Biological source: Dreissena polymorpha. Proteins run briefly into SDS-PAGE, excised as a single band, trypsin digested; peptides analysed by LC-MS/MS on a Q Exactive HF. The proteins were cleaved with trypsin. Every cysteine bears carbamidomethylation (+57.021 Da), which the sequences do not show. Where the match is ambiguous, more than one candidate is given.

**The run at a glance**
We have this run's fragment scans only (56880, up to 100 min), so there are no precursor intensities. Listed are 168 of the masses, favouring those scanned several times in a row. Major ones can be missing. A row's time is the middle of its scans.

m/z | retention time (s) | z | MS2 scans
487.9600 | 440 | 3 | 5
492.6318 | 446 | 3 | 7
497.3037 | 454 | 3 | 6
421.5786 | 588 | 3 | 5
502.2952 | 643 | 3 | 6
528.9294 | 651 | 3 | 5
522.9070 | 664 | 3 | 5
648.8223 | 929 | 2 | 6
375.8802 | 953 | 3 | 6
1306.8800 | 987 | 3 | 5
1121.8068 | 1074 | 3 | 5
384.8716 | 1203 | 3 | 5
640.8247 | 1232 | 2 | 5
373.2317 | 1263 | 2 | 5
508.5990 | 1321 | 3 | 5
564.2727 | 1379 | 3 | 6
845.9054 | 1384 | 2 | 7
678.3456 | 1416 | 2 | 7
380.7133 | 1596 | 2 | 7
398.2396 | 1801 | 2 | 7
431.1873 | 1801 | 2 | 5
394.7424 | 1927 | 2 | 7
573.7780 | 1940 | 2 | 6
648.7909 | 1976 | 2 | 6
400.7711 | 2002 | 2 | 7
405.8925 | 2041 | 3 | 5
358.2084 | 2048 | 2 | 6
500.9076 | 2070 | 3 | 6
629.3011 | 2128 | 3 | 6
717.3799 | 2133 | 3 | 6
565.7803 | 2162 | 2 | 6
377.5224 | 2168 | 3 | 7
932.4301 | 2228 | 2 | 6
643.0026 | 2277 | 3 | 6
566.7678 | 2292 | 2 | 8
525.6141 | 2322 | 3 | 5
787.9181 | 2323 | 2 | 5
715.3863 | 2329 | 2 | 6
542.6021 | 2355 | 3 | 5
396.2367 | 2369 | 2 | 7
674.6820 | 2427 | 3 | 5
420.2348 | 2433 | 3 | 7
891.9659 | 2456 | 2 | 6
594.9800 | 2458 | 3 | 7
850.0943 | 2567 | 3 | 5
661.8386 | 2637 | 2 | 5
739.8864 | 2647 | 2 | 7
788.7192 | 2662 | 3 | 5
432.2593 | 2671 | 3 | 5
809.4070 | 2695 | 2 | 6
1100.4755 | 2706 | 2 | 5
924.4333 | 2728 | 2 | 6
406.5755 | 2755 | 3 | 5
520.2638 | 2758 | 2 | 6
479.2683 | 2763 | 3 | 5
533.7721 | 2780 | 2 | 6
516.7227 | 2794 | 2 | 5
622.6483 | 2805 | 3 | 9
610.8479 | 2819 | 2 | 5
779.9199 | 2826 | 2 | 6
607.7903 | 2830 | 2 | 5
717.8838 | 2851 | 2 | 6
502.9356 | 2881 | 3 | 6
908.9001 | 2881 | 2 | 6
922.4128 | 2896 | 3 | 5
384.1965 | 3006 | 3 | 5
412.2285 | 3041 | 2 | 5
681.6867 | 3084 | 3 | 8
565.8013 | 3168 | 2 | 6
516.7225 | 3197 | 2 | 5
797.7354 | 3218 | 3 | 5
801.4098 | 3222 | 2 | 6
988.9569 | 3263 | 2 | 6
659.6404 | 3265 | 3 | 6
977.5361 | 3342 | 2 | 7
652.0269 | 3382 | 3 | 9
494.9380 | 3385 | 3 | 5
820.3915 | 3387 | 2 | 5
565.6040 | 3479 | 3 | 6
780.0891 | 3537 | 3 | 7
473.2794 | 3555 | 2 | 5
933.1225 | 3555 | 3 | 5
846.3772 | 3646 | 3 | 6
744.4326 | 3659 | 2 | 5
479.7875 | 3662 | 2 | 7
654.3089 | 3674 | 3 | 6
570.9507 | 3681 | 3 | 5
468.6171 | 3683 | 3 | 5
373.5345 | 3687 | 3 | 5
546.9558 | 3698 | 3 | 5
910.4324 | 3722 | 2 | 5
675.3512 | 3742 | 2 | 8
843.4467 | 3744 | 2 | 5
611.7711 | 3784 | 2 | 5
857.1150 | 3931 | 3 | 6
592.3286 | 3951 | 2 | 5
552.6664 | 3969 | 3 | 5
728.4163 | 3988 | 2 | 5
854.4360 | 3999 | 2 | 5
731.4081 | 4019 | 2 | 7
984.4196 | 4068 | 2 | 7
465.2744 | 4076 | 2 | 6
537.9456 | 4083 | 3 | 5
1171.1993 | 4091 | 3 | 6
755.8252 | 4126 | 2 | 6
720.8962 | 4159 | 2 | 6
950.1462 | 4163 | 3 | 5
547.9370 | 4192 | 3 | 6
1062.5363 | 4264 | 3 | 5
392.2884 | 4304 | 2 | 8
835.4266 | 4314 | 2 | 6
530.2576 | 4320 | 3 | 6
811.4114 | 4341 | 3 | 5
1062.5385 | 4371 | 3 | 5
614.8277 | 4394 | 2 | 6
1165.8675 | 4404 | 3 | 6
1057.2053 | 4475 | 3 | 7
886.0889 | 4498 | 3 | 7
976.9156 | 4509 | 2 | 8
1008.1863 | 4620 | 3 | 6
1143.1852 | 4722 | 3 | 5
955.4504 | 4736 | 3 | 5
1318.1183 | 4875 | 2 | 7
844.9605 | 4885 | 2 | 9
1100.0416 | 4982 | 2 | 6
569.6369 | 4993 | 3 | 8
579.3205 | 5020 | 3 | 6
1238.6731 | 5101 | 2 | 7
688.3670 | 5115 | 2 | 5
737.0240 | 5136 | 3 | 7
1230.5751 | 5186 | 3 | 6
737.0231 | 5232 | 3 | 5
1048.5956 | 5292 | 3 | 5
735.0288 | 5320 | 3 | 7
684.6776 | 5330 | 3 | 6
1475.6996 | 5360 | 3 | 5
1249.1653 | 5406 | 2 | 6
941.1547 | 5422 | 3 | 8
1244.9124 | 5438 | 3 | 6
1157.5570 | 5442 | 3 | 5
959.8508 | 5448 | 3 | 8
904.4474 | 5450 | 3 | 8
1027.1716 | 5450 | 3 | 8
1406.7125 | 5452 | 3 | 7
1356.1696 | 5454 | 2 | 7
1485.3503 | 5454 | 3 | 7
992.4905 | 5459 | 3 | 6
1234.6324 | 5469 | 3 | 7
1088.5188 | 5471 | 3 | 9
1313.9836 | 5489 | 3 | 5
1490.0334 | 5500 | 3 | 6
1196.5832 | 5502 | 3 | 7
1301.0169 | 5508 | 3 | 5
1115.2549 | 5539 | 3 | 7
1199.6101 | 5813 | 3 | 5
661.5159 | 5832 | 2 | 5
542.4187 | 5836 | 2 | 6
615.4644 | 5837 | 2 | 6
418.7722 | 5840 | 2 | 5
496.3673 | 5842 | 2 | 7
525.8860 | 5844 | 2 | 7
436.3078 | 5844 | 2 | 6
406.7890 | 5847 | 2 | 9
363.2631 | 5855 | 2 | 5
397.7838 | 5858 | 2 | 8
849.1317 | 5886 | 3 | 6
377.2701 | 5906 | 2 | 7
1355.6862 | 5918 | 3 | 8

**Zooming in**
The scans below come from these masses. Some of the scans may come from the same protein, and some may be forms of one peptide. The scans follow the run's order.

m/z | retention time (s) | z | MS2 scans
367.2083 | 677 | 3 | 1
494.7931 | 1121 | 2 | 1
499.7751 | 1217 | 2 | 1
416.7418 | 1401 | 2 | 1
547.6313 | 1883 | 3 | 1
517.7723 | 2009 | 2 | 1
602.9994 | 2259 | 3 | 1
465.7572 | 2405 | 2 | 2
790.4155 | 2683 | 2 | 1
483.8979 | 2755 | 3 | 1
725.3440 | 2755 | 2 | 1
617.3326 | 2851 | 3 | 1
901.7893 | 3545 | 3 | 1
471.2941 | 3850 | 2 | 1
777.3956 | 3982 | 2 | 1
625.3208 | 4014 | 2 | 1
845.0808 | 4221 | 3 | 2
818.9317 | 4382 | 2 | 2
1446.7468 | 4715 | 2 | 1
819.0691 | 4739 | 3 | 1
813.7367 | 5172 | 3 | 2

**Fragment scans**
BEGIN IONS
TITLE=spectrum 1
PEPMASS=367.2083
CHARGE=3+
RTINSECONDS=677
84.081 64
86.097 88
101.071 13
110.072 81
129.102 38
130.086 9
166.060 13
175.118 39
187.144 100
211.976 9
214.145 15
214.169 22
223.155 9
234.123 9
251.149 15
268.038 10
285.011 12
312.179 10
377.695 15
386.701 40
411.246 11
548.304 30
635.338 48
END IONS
Labelled peaks:
187.144  a2
86.097  L/I immonium
110.072  H immonium
635.338  y5
386.701  y6++
175.118  y1
548.304  y4
377.695  y6-H2O++
251.149  internal-IH
411.246  y3
312.179  y2
223.155  internal-IH-CO
Best match: TLIHSHVHR (99%)
Protein: CBS domain-containing protein (DPMN_059317, A0A9D4C3W4)

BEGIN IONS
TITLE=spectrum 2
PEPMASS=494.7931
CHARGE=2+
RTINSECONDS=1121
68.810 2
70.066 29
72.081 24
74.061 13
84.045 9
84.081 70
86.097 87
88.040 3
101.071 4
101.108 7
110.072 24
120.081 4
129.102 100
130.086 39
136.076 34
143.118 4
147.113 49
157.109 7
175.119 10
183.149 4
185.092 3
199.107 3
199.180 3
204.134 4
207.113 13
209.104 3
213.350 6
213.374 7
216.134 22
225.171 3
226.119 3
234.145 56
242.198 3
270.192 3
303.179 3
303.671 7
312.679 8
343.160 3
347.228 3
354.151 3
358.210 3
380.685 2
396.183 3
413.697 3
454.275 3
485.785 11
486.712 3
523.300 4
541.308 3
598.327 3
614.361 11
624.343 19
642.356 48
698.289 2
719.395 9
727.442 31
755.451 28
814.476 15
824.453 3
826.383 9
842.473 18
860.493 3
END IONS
Labelled peaks:
129.102  y1-H2O
86.097  L/I immonium
84.081  K-NH3 immonium
234.145  y2
147.113  y1
642.356  b6
130.086  y1-NH3
70.066  P immonium
216.134  y2-H2O
624.343  b6-H2O
842.473  b8
814.476  a8
74.061  T immonium
485.785  precursor-H2O++
614.361  a6
719.395  y7
312.679  b6-H2O++
101.108  K immonium
523.300  b5-H2O
185.092  internal-PS
270.192  b2
347.228  y3
242.198  a2
541.308  b5
454.275  b4
Best match: RIPSSTLSK (99%)
Protein: Vacuolar proton pump subunit B (DPMN_165853, A0A9D4EXM6)

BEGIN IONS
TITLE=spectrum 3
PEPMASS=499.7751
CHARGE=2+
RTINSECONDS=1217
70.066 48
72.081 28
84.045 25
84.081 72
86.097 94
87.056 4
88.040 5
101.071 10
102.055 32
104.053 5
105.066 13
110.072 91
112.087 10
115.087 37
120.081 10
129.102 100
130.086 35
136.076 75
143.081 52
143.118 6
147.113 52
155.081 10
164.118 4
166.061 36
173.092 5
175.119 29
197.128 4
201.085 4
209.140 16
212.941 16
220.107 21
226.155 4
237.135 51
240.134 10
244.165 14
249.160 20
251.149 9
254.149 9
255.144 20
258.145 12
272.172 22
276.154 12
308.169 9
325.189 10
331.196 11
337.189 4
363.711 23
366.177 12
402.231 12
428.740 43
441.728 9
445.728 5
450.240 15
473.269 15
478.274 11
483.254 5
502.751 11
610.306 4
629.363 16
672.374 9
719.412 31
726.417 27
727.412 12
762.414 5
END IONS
Labelled peaks: none made
Best match: no peptide assigned

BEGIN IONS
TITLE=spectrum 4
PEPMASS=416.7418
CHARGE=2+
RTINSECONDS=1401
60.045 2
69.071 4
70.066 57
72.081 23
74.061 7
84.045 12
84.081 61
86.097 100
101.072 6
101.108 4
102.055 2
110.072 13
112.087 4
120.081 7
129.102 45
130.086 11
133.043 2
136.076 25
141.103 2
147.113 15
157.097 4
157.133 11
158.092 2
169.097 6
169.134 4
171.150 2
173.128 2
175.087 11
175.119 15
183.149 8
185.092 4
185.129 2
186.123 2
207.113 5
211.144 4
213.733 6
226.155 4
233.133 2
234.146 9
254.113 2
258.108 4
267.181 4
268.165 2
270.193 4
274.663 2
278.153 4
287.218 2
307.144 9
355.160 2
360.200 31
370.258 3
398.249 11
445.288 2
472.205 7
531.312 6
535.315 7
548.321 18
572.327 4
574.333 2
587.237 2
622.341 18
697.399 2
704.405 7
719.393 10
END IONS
Against scan 2, this peptide measures about 156.10 Da lighter. The peaks in common include that scan's y1, y2 and y7.
Labelled peaks:
86.097  L/I immonium
84.081  K-NH3 immonium
70.066  P immonium
129.102  y1-H2O
360.200  y7++
622.341  y6
147.113  y1
130.086  y1-NH3
719.393  y7
234.146  y2
183.149  a2
535.315  y5
74.061  T immonium
157.097  internal-PS-CO
211.144  b2
101.108  K immonium
185.092  internal-PS
60.045  S immonium
Best match: IPSSTLSK (98%)
Protein: Vacuolar proton pump subunit B (DPMN_165853, A0A9D4EXM6)

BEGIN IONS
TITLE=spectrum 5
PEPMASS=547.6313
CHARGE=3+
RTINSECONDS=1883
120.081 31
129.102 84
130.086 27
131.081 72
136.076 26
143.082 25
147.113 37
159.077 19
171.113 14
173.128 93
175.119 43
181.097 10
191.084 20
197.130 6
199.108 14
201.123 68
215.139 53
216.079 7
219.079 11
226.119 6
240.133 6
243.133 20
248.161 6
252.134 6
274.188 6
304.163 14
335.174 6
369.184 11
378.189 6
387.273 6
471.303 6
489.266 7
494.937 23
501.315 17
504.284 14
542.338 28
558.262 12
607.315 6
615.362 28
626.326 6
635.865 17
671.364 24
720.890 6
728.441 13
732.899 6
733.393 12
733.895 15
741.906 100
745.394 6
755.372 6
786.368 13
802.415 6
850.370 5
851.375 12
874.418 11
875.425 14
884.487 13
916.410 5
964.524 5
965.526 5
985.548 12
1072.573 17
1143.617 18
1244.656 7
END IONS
Labelled peaks:
741.906  y12++
131.081  a2
175.119  y1
615.362  y5
494.937  y12+++
159.077  b2
501.315  y4
635.865  y10++
733.895  b13++
728.441  y6
733.393  y12-NH3++
274.188  y2
626.326  internal-PDREK
387.273  y3
732.899  y12-H2O++
755.372  internal-PDREKE
Best match: SAPDREKEINNLVR (99%)
Protein: Protein argonaute-1 (DPMN_183022, A0A9D4DGU5)

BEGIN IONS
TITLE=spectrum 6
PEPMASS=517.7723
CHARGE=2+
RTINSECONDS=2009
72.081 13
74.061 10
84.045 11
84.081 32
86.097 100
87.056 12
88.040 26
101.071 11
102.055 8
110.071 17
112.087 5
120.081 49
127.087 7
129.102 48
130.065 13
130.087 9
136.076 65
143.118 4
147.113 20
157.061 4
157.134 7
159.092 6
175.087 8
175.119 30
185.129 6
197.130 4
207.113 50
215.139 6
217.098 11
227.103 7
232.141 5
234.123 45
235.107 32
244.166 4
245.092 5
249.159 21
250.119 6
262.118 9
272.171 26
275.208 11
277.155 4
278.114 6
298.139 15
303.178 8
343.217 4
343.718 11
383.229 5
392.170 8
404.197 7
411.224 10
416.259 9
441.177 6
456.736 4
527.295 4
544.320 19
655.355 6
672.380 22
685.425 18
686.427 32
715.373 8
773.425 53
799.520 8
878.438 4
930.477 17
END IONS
Labelled peaks:
86.097  L/I immonium
773.425  y6
120.081  F immonium
234.123  a2
175.119  y1
672.380  y5
544.320  y4
87.056  a1
84.045  Q-NH3 immonium
101.071  Q immonium
74.061  T immonium
416.259  y3
262.118  b2
303.178  y2
655.355  y5-NH3
112.087  R-NH3 immonium
245.092  b2-NH3
527.295  y4-NH3
Best match: NFTQQLQR (99%)
Protein: Protein argonaute-1 (DPMN_183022, A0A9D4DGU5)

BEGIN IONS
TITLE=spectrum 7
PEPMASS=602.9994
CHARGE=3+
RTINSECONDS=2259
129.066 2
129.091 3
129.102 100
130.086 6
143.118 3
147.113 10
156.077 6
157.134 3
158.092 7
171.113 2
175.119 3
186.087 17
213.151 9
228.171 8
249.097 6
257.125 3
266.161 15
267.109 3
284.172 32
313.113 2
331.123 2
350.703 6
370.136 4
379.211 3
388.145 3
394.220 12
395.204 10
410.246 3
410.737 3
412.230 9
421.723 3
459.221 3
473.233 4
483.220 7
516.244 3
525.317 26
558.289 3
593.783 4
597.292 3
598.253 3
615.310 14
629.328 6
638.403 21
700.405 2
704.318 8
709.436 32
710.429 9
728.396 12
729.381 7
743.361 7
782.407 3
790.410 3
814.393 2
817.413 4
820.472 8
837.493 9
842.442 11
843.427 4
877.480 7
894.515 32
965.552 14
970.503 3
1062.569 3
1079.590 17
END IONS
Labelled peaks:
129.102  y1-H2O
894.515  y8
284.172  y2
709.436  y6
525.317  y4
638.403  y5
186.087  internal-NA
1079.590  y10
266.161  y2-H2O
615.310  b7
965.552  y9
394.220  y3-H2O
728.396  b8
842.442  b9
147.113  y1
395.204  y3-NH3
412.230  y3
837.493  y7
820.472  y7-NH3
228.171  b2
158.092  internal-NA-CO
877.480  y8-NH3
130.086  y1-NH3
790.410  y16++
558.289  b6
421.723  b9++
257.125  internal-AGQ
970.503  b11
410.737  y7-NH3++
143.118  internal-GI-CO
1062.569  y10-NH3
379.211  internal-LQH
597.292  b7-H2O
171.113  internal-GI
331.123  internal-GGTD
129.066  internal-AG
Best match: VKGGTDGINAGQALLQHK (99%)
Protein: Vacuolar proton pump subunit B (DPMN_165853, A0A9D4EXM6)

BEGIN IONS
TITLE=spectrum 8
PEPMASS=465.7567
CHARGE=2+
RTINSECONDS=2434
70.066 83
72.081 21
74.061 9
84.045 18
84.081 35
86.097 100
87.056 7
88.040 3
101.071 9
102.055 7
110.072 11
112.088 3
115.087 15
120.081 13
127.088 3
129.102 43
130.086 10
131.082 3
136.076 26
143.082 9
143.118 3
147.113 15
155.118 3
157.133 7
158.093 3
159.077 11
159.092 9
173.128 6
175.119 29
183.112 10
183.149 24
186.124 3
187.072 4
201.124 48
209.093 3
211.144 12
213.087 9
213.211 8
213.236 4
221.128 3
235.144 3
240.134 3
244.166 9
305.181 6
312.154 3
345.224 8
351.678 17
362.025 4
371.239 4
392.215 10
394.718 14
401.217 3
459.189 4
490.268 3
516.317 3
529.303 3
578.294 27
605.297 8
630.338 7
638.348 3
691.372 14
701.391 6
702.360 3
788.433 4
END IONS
Labelled peaks:
86.097  L/I immonium
70.066  P immonium
201.124  y2-NH3
129.102  y1-H2O
84.081  K-NH3 immonium
578.294  y5
183.149  internal-PL-CO
115.087  a2
147.113  y1
691.372  y6
394.718  y7++
211.144  internal-PL
159.077  internal-SA
392.215  y4
130.086  y1-NH3
143.082  b2
159.092  W immonium
305.181  y3
788.433  y7
131.082  internal-SA-CO
240.134  b3
Best match: AAPLWSSAK (99%)
Protein: CBS domain-containing protein (DPMN_059317, A0A9D4C3W4)

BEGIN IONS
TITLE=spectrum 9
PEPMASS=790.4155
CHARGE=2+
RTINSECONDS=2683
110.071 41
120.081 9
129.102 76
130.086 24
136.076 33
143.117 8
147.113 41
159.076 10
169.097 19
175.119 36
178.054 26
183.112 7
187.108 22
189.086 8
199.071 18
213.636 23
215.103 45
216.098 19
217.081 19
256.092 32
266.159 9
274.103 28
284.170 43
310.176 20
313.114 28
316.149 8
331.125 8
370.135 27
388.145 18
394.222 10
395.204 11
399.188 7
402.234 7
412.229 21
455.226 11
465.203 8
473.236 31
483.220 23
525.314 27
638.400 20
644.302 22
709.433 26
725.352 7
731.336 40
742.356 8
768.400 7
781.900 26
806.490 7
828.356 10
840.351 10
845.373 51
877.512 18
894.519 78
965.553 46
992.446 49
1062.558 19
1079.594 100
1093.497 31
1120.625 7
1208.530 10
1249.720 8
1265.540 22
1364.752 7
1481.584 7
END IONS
Relative to scan 7, the neutral mass is about 227.16 Da lighter. Recurring here: scan 7's y2, y3, y4, y5, y6, y8, y9 and y10. Shifted by that mass: scan 7's b6 to 331.125 (b4 here), b7 to 388.145 (b5 here).
Labelled peaks:
1079.594  y10
894.519  y8
129.102  y1-H2O
965.553  y9
284.170  y2
110.071  H immonium
147.113  y1
256.092  internal-GTD-H2O
313.114  b4-H2O
274.103  internal-GTD
370.135  b5-H2O
525.314  y4
709.433  y6
781.900  precursor-NH3++
130.086  y1-NH3
483.220  b6-H2O
412.229  y3
638.400  y5
217.081  internal-TD
216.098  b3
1062.558  y10-NH3
388.145  b5
199.071  internal-TD-H2O
395.204  y3-NH3
159.076  internal-GT
394.222  y3-H2O
266.159  y2-H2O
331.125  b4
189.086  internal-TD-CO
Best match: GGTDGINAGQALLQHK (99%)
Protein: Vacuolar proton pump subunit B (DPMN_165853, A0A9D4EXM6)
Probable second peptide in the scan: VDTGDTFNSGNYYK, 2+, precursor 790.85. Ions: b2 215.103, y2 310.176, b3 316.149, y5 644.302, y6 731.336, y7 845.373, y8 992.446, y9 1093.497, y10 1208.530, y11 1265.540

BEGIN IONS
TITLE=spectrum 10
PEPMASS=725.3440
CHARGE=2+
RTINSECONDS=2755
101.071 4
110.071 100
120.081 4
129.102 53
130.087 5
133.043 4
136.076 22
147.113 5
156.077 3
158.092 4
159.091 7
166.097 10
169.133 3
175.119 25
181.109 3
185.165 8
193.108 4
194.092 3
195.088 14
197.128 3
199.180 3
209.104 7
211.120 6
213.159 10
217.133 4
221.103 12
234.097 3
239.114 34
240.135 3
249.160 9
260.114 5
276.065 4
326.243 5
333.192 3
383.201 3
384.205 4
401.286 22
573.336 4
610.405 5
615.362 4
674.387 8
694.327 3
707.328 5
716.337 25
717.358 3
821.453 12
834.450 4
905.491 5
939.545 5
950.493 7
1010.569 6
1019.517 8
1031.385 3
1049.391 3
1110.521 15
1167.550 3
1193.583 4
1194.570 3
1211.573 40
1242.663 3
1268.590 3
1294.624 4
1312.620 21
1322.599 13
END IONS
Labelled peaks:
110.071  H immonium
1211.573  y10
239.114  b2
175.119  y1
716.337  precursor-H2O++
401.286  y3
1312.620  y11
1110.521  y9
821.453  y7
221.103  b2-H2O
674.387  y6
950.493  y8
211.120  a2
120.081  F immonium
158.092  y1-NH3
133.043  C(cam) immonium
573.336  y5
1031.385  b9-H2O
1049.391  b9
Best match: HTTCEFTGDILR (99%)
Protein: Vacuolar proton pump subunit B (DPMN_165853, A0A9D4EXM6)

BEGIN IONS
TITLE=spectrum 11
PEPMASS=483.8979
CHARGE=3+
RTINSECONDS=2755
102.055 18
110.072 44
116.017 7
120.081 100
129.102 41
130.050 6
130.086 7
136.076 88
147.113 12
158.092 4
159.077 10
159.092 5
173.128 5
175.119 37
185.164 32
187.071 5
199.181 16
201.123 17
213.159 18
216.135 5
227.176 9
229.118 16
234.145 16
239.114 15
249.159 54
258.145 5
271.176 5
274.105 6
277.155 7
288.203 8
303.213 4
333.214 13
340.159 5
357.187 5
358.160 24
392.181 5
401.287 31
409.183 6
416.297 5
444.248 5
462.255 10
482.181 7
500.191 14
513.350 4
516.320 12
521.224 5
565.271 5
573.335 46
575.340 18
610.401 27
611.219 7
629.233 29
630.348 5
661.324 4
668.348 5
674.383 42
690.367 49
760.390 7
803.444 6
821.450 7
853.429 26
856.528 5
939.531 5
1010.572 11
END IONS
The same neutral mass as scan 10, in a different charge state and at about the same time. The peaks in common include that scan's b2, y1, y3, y5, y6 and y7.
Labelled peaks:
120.081  F immonium
573.335  y5
110.072  H immonium
674.383  y6
175.119  y1
401.287  y3
629.233  b5
102.055  E immonium
239.114  b2
500.191  b4
288.203  y2
821.450  y7
482.181  b4-H2O
611.219  b5-H2O
274.105  internal-TGD
803.444  y7-H2O
271.176  y2-NH3
340.159  b3
158.092  y1-NH3
Best match: HTTCEFTGDILR (99%)
Protein: Vacuolar proton pump subunit B (DPMN_165853, A0A9D4EXM6)
Probable second peptide in the scan: LYDIEVSK, 2+, precursor 483.76. Ions: y1 147.113, y2 234.145, b2 277.155, y3 333.214, b3 392.181, y4 462.255, y5 575.340, y6 690.367, y7 853.429

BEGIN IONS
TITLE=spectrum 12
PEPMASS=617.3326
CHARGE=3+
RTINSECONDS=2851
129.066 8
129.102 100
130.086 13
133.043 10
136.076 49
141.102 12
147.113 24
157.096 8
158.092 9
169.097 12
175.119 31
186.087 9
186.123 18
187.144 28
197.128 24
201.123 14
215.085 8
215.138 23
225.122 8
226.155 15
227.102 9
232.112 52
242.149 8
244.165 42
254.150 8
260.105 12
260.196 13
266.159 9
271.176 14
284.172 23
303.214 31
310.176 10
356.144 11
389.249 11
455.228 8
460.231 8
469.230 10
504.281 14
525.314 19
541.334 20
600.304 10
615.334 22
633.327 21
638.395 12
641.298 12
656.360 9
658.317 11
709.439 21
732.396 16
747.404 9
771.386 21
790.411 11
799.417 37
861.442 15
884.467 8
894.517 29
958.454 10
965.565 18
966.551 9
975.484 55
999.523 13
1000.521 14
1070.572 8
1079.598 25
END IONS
Labelled peaks:
129.102  y1-H2O
894.517  y8
1079.598  y10
147.113  y1
284.172  y2
771.386  b8
709.439  y6
525.314  y4
965.565  y9
271.176  b2
130.086  y1-NH3
641.298  b7-NH3
638.395  y5
658.317  b7
790.411  y16++
266.159  y2-H2O
254.150  b2-NH3
Best match: [+43.0058]-VKGGTDGINAGQALLQHK (45%); or VK[+43.0058]GGTDGINAGQALLQHK (45%)
These differ only in where the modification sits.
Protein: Vacuolar proton pump subunit B (DPMN_165853, A0A9D4EXM6)

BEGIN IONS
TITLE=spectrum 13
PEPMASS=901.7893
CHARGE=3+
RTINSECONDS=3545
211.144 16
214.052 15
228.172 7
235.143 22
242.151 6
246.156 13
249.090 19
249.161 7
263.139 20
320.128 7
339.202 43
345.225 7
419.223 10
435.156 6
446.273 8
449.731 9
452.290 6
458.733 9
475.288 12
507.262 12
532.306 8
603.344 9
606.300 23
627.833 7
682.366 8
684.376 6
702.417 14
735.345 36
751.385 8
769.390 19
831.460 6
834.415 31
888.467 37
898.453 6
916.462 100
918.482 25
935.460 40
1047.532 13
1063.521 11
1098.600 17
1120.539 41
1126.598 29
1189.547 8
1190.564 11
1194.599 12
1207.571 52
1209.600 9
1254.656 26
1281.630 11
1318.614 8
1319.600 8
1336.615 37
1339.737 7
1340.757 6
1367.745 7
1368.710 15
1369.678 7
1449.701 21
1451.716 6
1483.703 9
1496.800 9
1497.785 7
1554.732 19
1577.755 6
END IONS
Labelled peaks:
916.462  b8
1207.571  y11
339.202  internal-PLQ
1120.539  y10
935.460  y8
1336.615  y12
888.467  a8
735.345  y6
834.415  y7
1126.598  b10
1254.656  b11
606.300  y5
1449.701  y13
769.390  b7
1098.600  a10
211.144  internal-PL
246.156  y2
507.262  b9++
1063.521  y9
458.733  b8++
449.731  b8-H2O++
1496.800  b13
1319.600  y12-NH3
751.385  b7-H2O
682.366  b6
1318.614  y12-H2O
446.273  y4
627.833  b11++
1367.745  b12
345.225  y3
1577.755  y14
684.376  b12++
898.453  b8-H2O
242.151  internal-LQ
Best match: RPAQTQSFPLQLESGQTVECTVAR (99%)
Protein: Protein argonaute-1 (DPMN_183022, A0A9D4DGU5)

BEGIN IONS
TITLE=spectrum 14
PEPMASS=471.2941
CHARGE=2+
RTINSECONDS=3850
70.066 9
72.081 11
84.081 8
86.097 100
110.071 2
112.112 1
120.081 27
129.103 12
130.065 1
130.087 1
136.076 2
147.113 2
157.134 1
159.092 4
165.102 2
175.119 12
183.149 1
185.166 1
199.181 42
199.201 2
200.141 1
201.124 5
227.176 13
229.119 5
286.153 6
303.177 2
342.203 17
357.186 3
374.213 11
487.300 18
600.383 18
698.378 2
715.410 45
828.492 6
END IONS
Labelled peaks:
86.097  L/I immonium
715.410  y6
199.181  a2
600.383  y5
487.300  y4
342.203  b3
227.176  b2
175.119  y1
374.213  y3
286.153  y2-NH3
828.492  y7
201.124  internal-LD-CO
229.119  internal-LD
357.186  y3-NH3
698.378  y6-NH3
303.177  y2
Best match: LLDILAQR (99%)
Protein: Uncharacterized protein (DPMN_128971, A0A9D4K0M9)

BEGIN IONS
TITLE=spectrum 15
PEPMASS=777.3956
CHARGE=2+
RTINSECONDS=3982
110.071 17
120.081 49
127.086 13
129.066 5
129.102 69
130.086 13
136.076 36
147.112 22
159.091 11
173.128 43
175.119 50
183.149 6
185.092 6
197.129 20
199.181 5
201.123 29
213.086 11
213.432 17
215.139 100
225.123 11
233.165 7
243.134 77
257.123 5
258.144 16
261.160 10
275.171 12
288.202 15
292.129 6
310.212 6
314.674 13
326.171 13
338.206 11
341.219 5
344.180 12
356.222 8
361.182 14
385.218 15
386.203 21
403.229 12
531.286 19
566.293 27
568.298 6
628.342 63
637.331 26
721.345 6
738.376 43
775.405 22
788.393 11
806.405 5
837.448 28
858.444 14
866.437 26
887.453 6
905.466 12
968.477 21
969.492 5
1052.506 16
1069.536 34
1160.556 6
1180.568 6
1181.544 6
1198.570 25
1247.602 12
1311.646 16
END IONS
Labelled peaks:
215.139  a2
243.134  b2
129.102  y1-H2O
738.376  y6
173.128  internal-VT-CO
136.076  Y immonium
1069.536  y9
201.123  internal-VT
837.448  y7
566.293  y4
637.331  y5
1198.570  y10
147.112  y1
386.203  y3-NH3
968.477  y8
258.144  y2-NH3
1052.506  y9-NH3
1311.646  y11
385.218  y3-H2O
361.182  y6-NH3++
130.086  y1-NH3
326.171  internal-IET-H2O
344.180  internal-IET
275.171  y2
403.229  y3
338.206  b3-H2O
225.123  b2-H2O
356.222  b3
568.298  b5-H2O
721.345  y6-NH3
292.129  internal-YQ
1181.544  y10-NH3
1180.568  y10-H2O
257.123  internal-QQ
Best match: EIIETMVTAYQQK (99%)
Protein: Protein argonaute-1 (DPMN_183022, A0A9D4DGU5)
Probable second peptide in the scan: KDLYANTVLSGGSTM[+15.9949]FPGIADR, 3+, precursor 777.06. Ions: y1 175.119, y5 531.286, y6 628.342, y7 775.405, b7 806.405, b8 905.466

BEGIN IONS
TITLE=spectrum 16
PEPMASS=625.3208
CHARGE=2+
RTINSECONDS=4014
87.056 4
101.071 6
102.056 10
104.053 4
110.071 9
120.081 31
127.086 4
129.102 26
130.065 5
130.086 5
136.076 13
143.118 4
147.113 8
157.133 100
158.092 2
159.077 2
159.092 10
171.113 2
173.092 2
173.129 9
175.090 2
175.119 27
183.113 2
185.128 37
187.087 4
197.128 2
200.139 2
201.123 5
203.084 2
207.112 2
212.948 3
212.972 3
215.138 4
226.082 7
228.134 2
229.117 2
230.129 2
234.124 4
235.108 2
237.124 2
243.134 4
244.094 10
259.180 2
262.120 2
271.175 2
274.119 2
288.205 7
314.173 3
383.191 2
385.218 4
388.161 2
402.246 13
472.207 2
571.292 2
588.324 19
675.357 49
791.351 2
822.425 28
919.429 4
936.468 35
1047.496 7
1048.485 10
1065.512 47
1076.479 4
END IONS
Labelled peaks:
157.133  a2
675.357  y5
1065.512  y8
185.128  b2
936.468  y7
120.081  F immonium
822.425  y6
175.119  y1
588.324  y4
402.246  y3
159.092  W immonium
1048.485  y8-NH3
102.056  E immonium
244.094  internal-EN
226.082  internal-EN-H2O
288.205  y2
1047.496  y8-H2O
87.056  N immonium
385.218  y3-NH3
243.134  internal-IE
215.138  internal-IE-CO
234.124  internal-NF-CO
314.173  b3
228.134  internal-NI
274.119  internal-SW
200.139  internal-NI-CO
158.092  y1-NH3
271.175  y2-NH3
235.108  internal-FS
207.112  internal-FS-CO
262.120  internal-NF
388.161  internal-SWN
Best match: AIENFSWNIR (99%)
Protein: Uncharacterized protein (DPMN_018341, A0A9D4NIJ4)

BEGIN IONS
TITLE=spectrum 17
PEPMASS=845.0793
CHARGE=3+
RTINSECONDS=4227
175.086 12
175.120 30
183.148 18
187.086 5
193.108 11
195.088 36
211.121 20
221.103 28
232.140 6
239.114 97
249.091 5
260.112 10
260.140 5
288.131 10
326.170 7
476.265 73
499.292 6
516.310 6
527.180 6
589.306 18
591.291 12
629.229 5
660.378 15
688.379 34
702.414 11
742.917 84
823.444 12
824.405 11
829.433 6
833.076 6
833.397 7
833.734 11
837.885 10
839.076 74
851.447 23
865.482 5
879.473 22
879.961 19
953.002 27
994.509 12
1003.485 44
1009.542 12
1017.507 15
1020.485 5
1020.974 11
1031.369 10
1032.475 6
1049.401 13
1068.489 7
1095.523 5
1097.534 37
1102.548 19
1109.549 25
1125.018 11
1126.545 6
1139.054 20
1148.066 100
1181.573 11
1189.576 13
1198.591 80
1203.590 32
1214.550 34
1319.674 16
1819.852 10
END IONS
Against scan 10, this peptide measures about 1083.54 Da heavier. The peaks in common include that scan's b2, b9 and y1.
Labelled peaks:
1148.066  y20++
239.114  b2
742.917  y13++
1198.591  y21++
839.076  precursor-H2O+++
476.265  y4
1003.485  y9
1097.534  y19++
175.120  y1
221.103  b2-H2O
953.002  y17++
879.473  y16++
211.121  a2
1139.054  y20-H2O++
1102.548  y10
1017.507  y18++
1049.401  b9
1189.576  y21-H2O++
591.291  y5
1020.974  b18-NH3++
232.140  y2
629.229  b5
1020.485  b18-H2O++
Best match: HTTCEFTGDILRVPVSEDMLGR (99%)
Protein: Vacuolar proton pump subunit B (DPMN_165853, A0A9D4EXM6)
Probable second peptide in the scan: RGFEVVYM[+15.9949]TDPIDEYSVQQLK, 3+, precursor 845.08. Ions: y4 516.310, b5 589.306, b6 688.379, y6 702.414, y7 865.482, y9 1109.549, b10 1214.550

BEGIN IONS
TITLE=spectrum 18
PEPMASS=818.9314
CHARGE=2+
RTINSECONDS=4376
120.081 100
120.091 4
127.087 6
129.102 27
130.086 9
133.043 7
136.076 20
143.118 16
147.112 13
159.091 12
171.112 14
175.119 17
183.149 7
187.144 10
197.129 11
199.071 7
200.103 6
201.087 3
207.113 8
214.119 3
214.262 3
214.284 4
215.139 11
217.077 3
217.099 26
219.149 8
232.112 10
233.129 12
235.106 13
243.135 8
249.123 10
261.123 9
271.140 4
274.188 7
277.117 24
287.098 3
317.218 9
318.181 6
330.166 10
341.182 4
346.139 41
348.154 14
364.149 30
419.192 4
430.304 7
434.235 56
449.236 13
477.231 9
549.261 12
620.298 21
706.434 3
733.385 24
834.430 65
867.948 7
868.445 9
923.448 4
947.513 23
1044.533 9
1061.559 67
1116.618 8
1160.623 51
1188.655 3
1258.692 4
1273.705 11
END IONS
Labelled peaks:
120.081  F immonium
1061.559  y10
834.430  y8
434.235  y4
1160.623  y11
346.139  b3-H2O
364.149  b3
217.099  b2-H2O
733.385  y7
947.513  y9
620.298  y6
175.119  y1
449.236  a4
235.106  b2
549.261  y5
1273.705  y12
197.129  internal-LT-H2O
215.139  internal-LT
330.166  internal-SEI
187.144  internal-LT-CO
477.231  b4
1044.533  y10-NH3
243.135  internal-EI
207.113  a2
214.119  internal-VN
Best match: FSEIVNLTLADGTTR (99%)
Protein: Vacuolar proton pump subunit B (DPMN_165853, A0A9D4EXM6)

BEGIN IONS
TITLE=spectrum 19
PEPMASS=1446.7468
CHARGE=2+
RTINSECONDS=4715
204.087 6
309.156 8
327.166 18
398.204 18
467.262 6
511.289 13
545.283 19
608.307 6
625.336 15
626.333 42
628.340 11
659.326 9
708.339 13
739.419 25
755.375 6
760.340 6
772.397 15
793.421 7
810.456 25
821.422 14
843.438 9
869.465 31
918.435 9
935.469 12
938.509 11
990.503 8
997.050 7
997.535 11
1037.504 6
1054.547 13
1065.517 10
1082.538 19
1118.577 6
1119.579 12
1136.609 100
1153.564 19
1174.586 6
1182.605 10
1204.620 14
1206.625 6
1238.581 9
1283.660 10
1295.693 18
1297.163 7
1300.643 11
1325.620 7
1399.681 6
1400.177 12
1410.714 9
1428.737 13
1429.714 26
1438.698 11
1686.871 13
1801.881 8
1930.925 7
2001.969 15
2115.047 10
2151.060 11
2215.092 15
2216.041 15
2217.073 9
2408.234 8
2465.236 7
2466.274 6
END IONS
Labelled peaks:
869.465  y7
545.283  y4
1295.693  y11
398.204  internal-DKGP
772.397  y6
2001.969  y17
1204.620  y21++
1054.547  y9
1686.871  y14
997.535  y8
1182.605  y10
2115.047  y18
659.326  y5
1410.714  y12
2408.234  y21
1801.881  y15
1930.925  y16
1297.163  y23++
2465.236  y22
467.262  b5-H2O
1206.625  b12
755.375  y6-NH3
1037.504  y9-NH3
Best match: AIDKGPPVLAEDYLDIQGQPINPWSR (99%)
Protein: Vacuolar proton pump subunit B (DPMN_165853, A0A9D4EXM6)

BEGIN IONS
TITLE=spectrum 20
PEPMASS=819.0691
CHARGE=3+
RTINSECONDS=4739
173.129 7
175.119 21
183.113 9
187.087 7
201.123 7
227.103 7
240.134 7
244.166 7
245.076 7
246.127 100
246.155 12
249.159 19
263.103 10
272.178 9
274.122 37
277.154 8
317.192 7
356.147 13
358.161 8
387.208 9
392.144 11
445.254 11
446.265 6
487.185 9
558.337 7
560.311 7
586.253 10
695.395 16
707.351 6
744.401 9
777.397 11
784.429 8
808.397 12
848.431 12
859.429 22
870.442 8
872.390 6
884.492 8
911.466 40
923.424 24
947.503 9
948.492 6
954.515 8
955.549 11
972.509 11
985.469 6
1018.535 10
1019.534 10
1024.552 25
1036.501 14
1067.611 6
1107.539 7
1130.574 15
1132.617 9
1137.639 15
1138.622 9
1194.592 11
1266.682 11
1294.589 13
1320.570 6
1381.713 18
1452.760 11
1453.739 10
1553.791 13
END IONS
Labelled peaks:
923.424  y8
859.429  y8-CH4SO
175.119  y1
249.159  a2
1130.574  y11-CH4SO
1036.501  y9
808.397  y7
246.155  y2
972.509  y9-CH4SO
1194.592  y11
744.401  y7-CH4SO
277.154  b2
1107.539  y10
560.311  y5
446.265  y4
707.351  y6
Best match: IYPEEMVQTGISAIDTM[+15.9949]NSIAR (99%)
Protein: Vacuolar proton pump subunit B (DPMN_165853, A0A9D4EXM6)
Probable second peptide in the scan: FDEILAVADGIM[+15.9949]VAR, 2+, precursor 818.43. Ions: b2 263.103, b3 392.144, y8 848.431, y9 947.503, y10 1018.535

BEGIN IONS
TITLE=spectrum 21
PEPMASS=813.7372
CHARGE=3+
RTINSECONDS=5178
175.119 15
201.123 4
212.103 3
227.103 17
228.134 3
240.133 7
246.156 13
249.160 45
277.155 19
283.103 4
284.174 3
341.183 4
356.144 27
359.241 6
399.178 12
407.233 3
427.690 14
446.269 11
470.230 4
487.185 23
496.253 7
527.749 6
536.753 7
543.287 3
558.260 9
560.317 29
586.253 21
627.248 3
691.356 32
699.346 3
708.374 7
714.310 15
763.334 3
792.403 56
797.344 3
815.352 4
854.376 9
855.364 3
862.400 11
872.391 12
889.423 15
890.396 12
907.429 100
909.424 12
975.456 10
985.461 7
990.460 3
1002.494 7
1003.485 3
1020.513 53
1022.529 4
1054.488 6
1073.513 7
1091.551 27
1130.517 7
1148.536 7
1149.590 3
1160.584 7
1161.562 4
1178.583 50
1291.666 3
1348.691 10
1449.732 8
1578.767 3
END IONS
Relative to scan 20, this peptide measures about 16.00 Da lighter. Recurring here: that scan's b2, y1, y2, y4 and y5. Moved by the same mass: that scan's y6 to 691.356, y7 to 792.403, y8 to 907.429, y9 to 1020.513, y10 to 1091.551.
Labelled peaks:
907.429  y8
792.403  y7
1020.513  y9
1178.583  y11
249.160  a2
691.356  y6
560.317  y5
1091.551  y10
356.144  internal-PEE
487.185  internal-PEEM
586.253  internal-PEEMV
277.155  b2
227.103  internal-PE
175.119  y1
889.423  y8-H2O
714.310  internal-PEEMVQ
246.156  y2
890.396  y8-NH3
862.400  b7
446.269  y4
1348.691  y13
1449.732  y14
1148.536  b10
1130.517  b10-H2O
1002.494  y9-H2O
359.241  y3
1161.562  y11-NH3
201.123  internal-IS
763.334  b6
543.287  y5-NH3
1003.485  y9-NH3
990.460  b8
228.134  internal-VQ
1291.666  y12
Best match: IYPEEMVQTGISAIDTMNSIAR (99%)
Protein: Vacuolar proton pump subunit B (DPMN_165853, A0A9D4EXM6)

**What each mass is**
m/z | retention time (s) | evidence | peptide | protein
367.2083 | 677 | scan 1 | TLIHSHVHR | CBS domain-containing protein (A0A9D4C3W4)
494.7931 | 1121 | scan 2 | RIPSSTLSK | Vacuolar proton pump subunit B (A0A9D4EXM6)
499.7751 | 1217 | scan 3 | unknown | -
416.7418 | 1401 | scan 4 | IPSSTLSK | Vacuolar proton pump subunit B (A0A9D4EXM6)
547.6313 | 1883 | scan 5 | SAPDREKEINNLVR | Protein argonaute-1 (A0A9D4DGU5)
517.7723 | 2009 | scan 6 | NFTQQLQR | Protein argonaute-1 (A0A9D4DGU5)
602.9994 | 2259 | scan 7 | VKGGTDGINAGQALLQHK | Vacuolar proton pump subunit B (A0A9D4EXM6)
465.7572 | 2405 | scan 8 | AAPLWSSAK | CBS domain-containing protein (A0A9D4C3W4)
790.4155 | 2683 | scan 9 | GGTDGINAGQALLQHK | Vacuolar proton pump subunit B (A0A9D4EXM6)
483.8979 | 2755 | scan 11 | HTTCEFTGDILR | Vacuolar proton pump subunit B (A0A9D4EXM6)
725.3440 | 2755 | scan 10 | HTTCEFTGDILR | Vacuolar proton pump subunit B (A0A9D4EXM6)
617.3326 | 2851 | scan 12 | [+43.0058]-VKGGTDGINAGQALLQHK (site uncertain) | Vacuolar proton pump subunit B (A0A9D4EXM6)
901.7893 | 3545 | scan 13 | RPAQTQSFPLQLESGQTVECTVAR | Protein argonaute-1 (A0A9D4DGU5)
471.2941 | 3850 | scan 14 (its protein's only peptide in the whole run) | LLDILAQR | Uncharacterized protein (A0A9D4K0M9) (rests on one peptide)
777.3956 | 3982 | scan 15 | EIIETMVTAYQQK | Protein argonaute-1 (A0A9D4DGU5)
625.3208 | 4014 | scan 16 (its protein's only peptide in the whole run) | AIENFSWNIR | Uncharacterized protein (A0A9D4NIJ4) (rests on one peptide)
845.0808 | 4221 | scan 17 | HTTCEFTGDILRVPVSEDMLGR | Vacuolar proton pump subunit B (A0A9D4EXM6)
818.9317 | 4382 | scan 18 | FSEIVNLTLADGTTR | Vacuolar proton pump subunit B (A0A9D4EXM6)
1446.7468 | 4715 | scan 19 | AIDKGPPVLAEDYLDIQGQPINPWSR | Vacuolar proton pump subunit B (A0A9D4EXM6)
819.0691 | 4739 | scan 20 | IYPEEMVQTGISAIDTM[+15.9949]NSIAR | Vacuolar proton pump subunit B (A0A9D4EXM6)
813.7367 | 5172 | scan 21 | IYPEEMVQTGISAIDTMNSIAR | Vacuolar proton pump subunit B (A0A9D4EXM6)

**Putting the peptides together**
- Scans 1 and 8: 2 peptides of CBS domain-containing protein (DPMN_059317, A0A9D4C3W4). These scans cover residues 128-136 and 200-208 of its 397 residues.
- Scans 2, 4, 7, 9, 10, 11, 12, 17, 18, 19, 20 and 21: 9 peptides of Vacuolar proton pump subunit B (DPMN_165853, A0A9D4EXM6). These scans cover residues 7-24, 60-74, 101-122, 130-177 and 487-495 of its 522 residues.
- Scans 5, 6, 13 and 15: 4 peptides of Protein argonaute-1 (DPMN_183022, A0A9D4DGU5). These scans cover residues 114-126, 328-351, 412-425 and 517-524 of its 943 residues.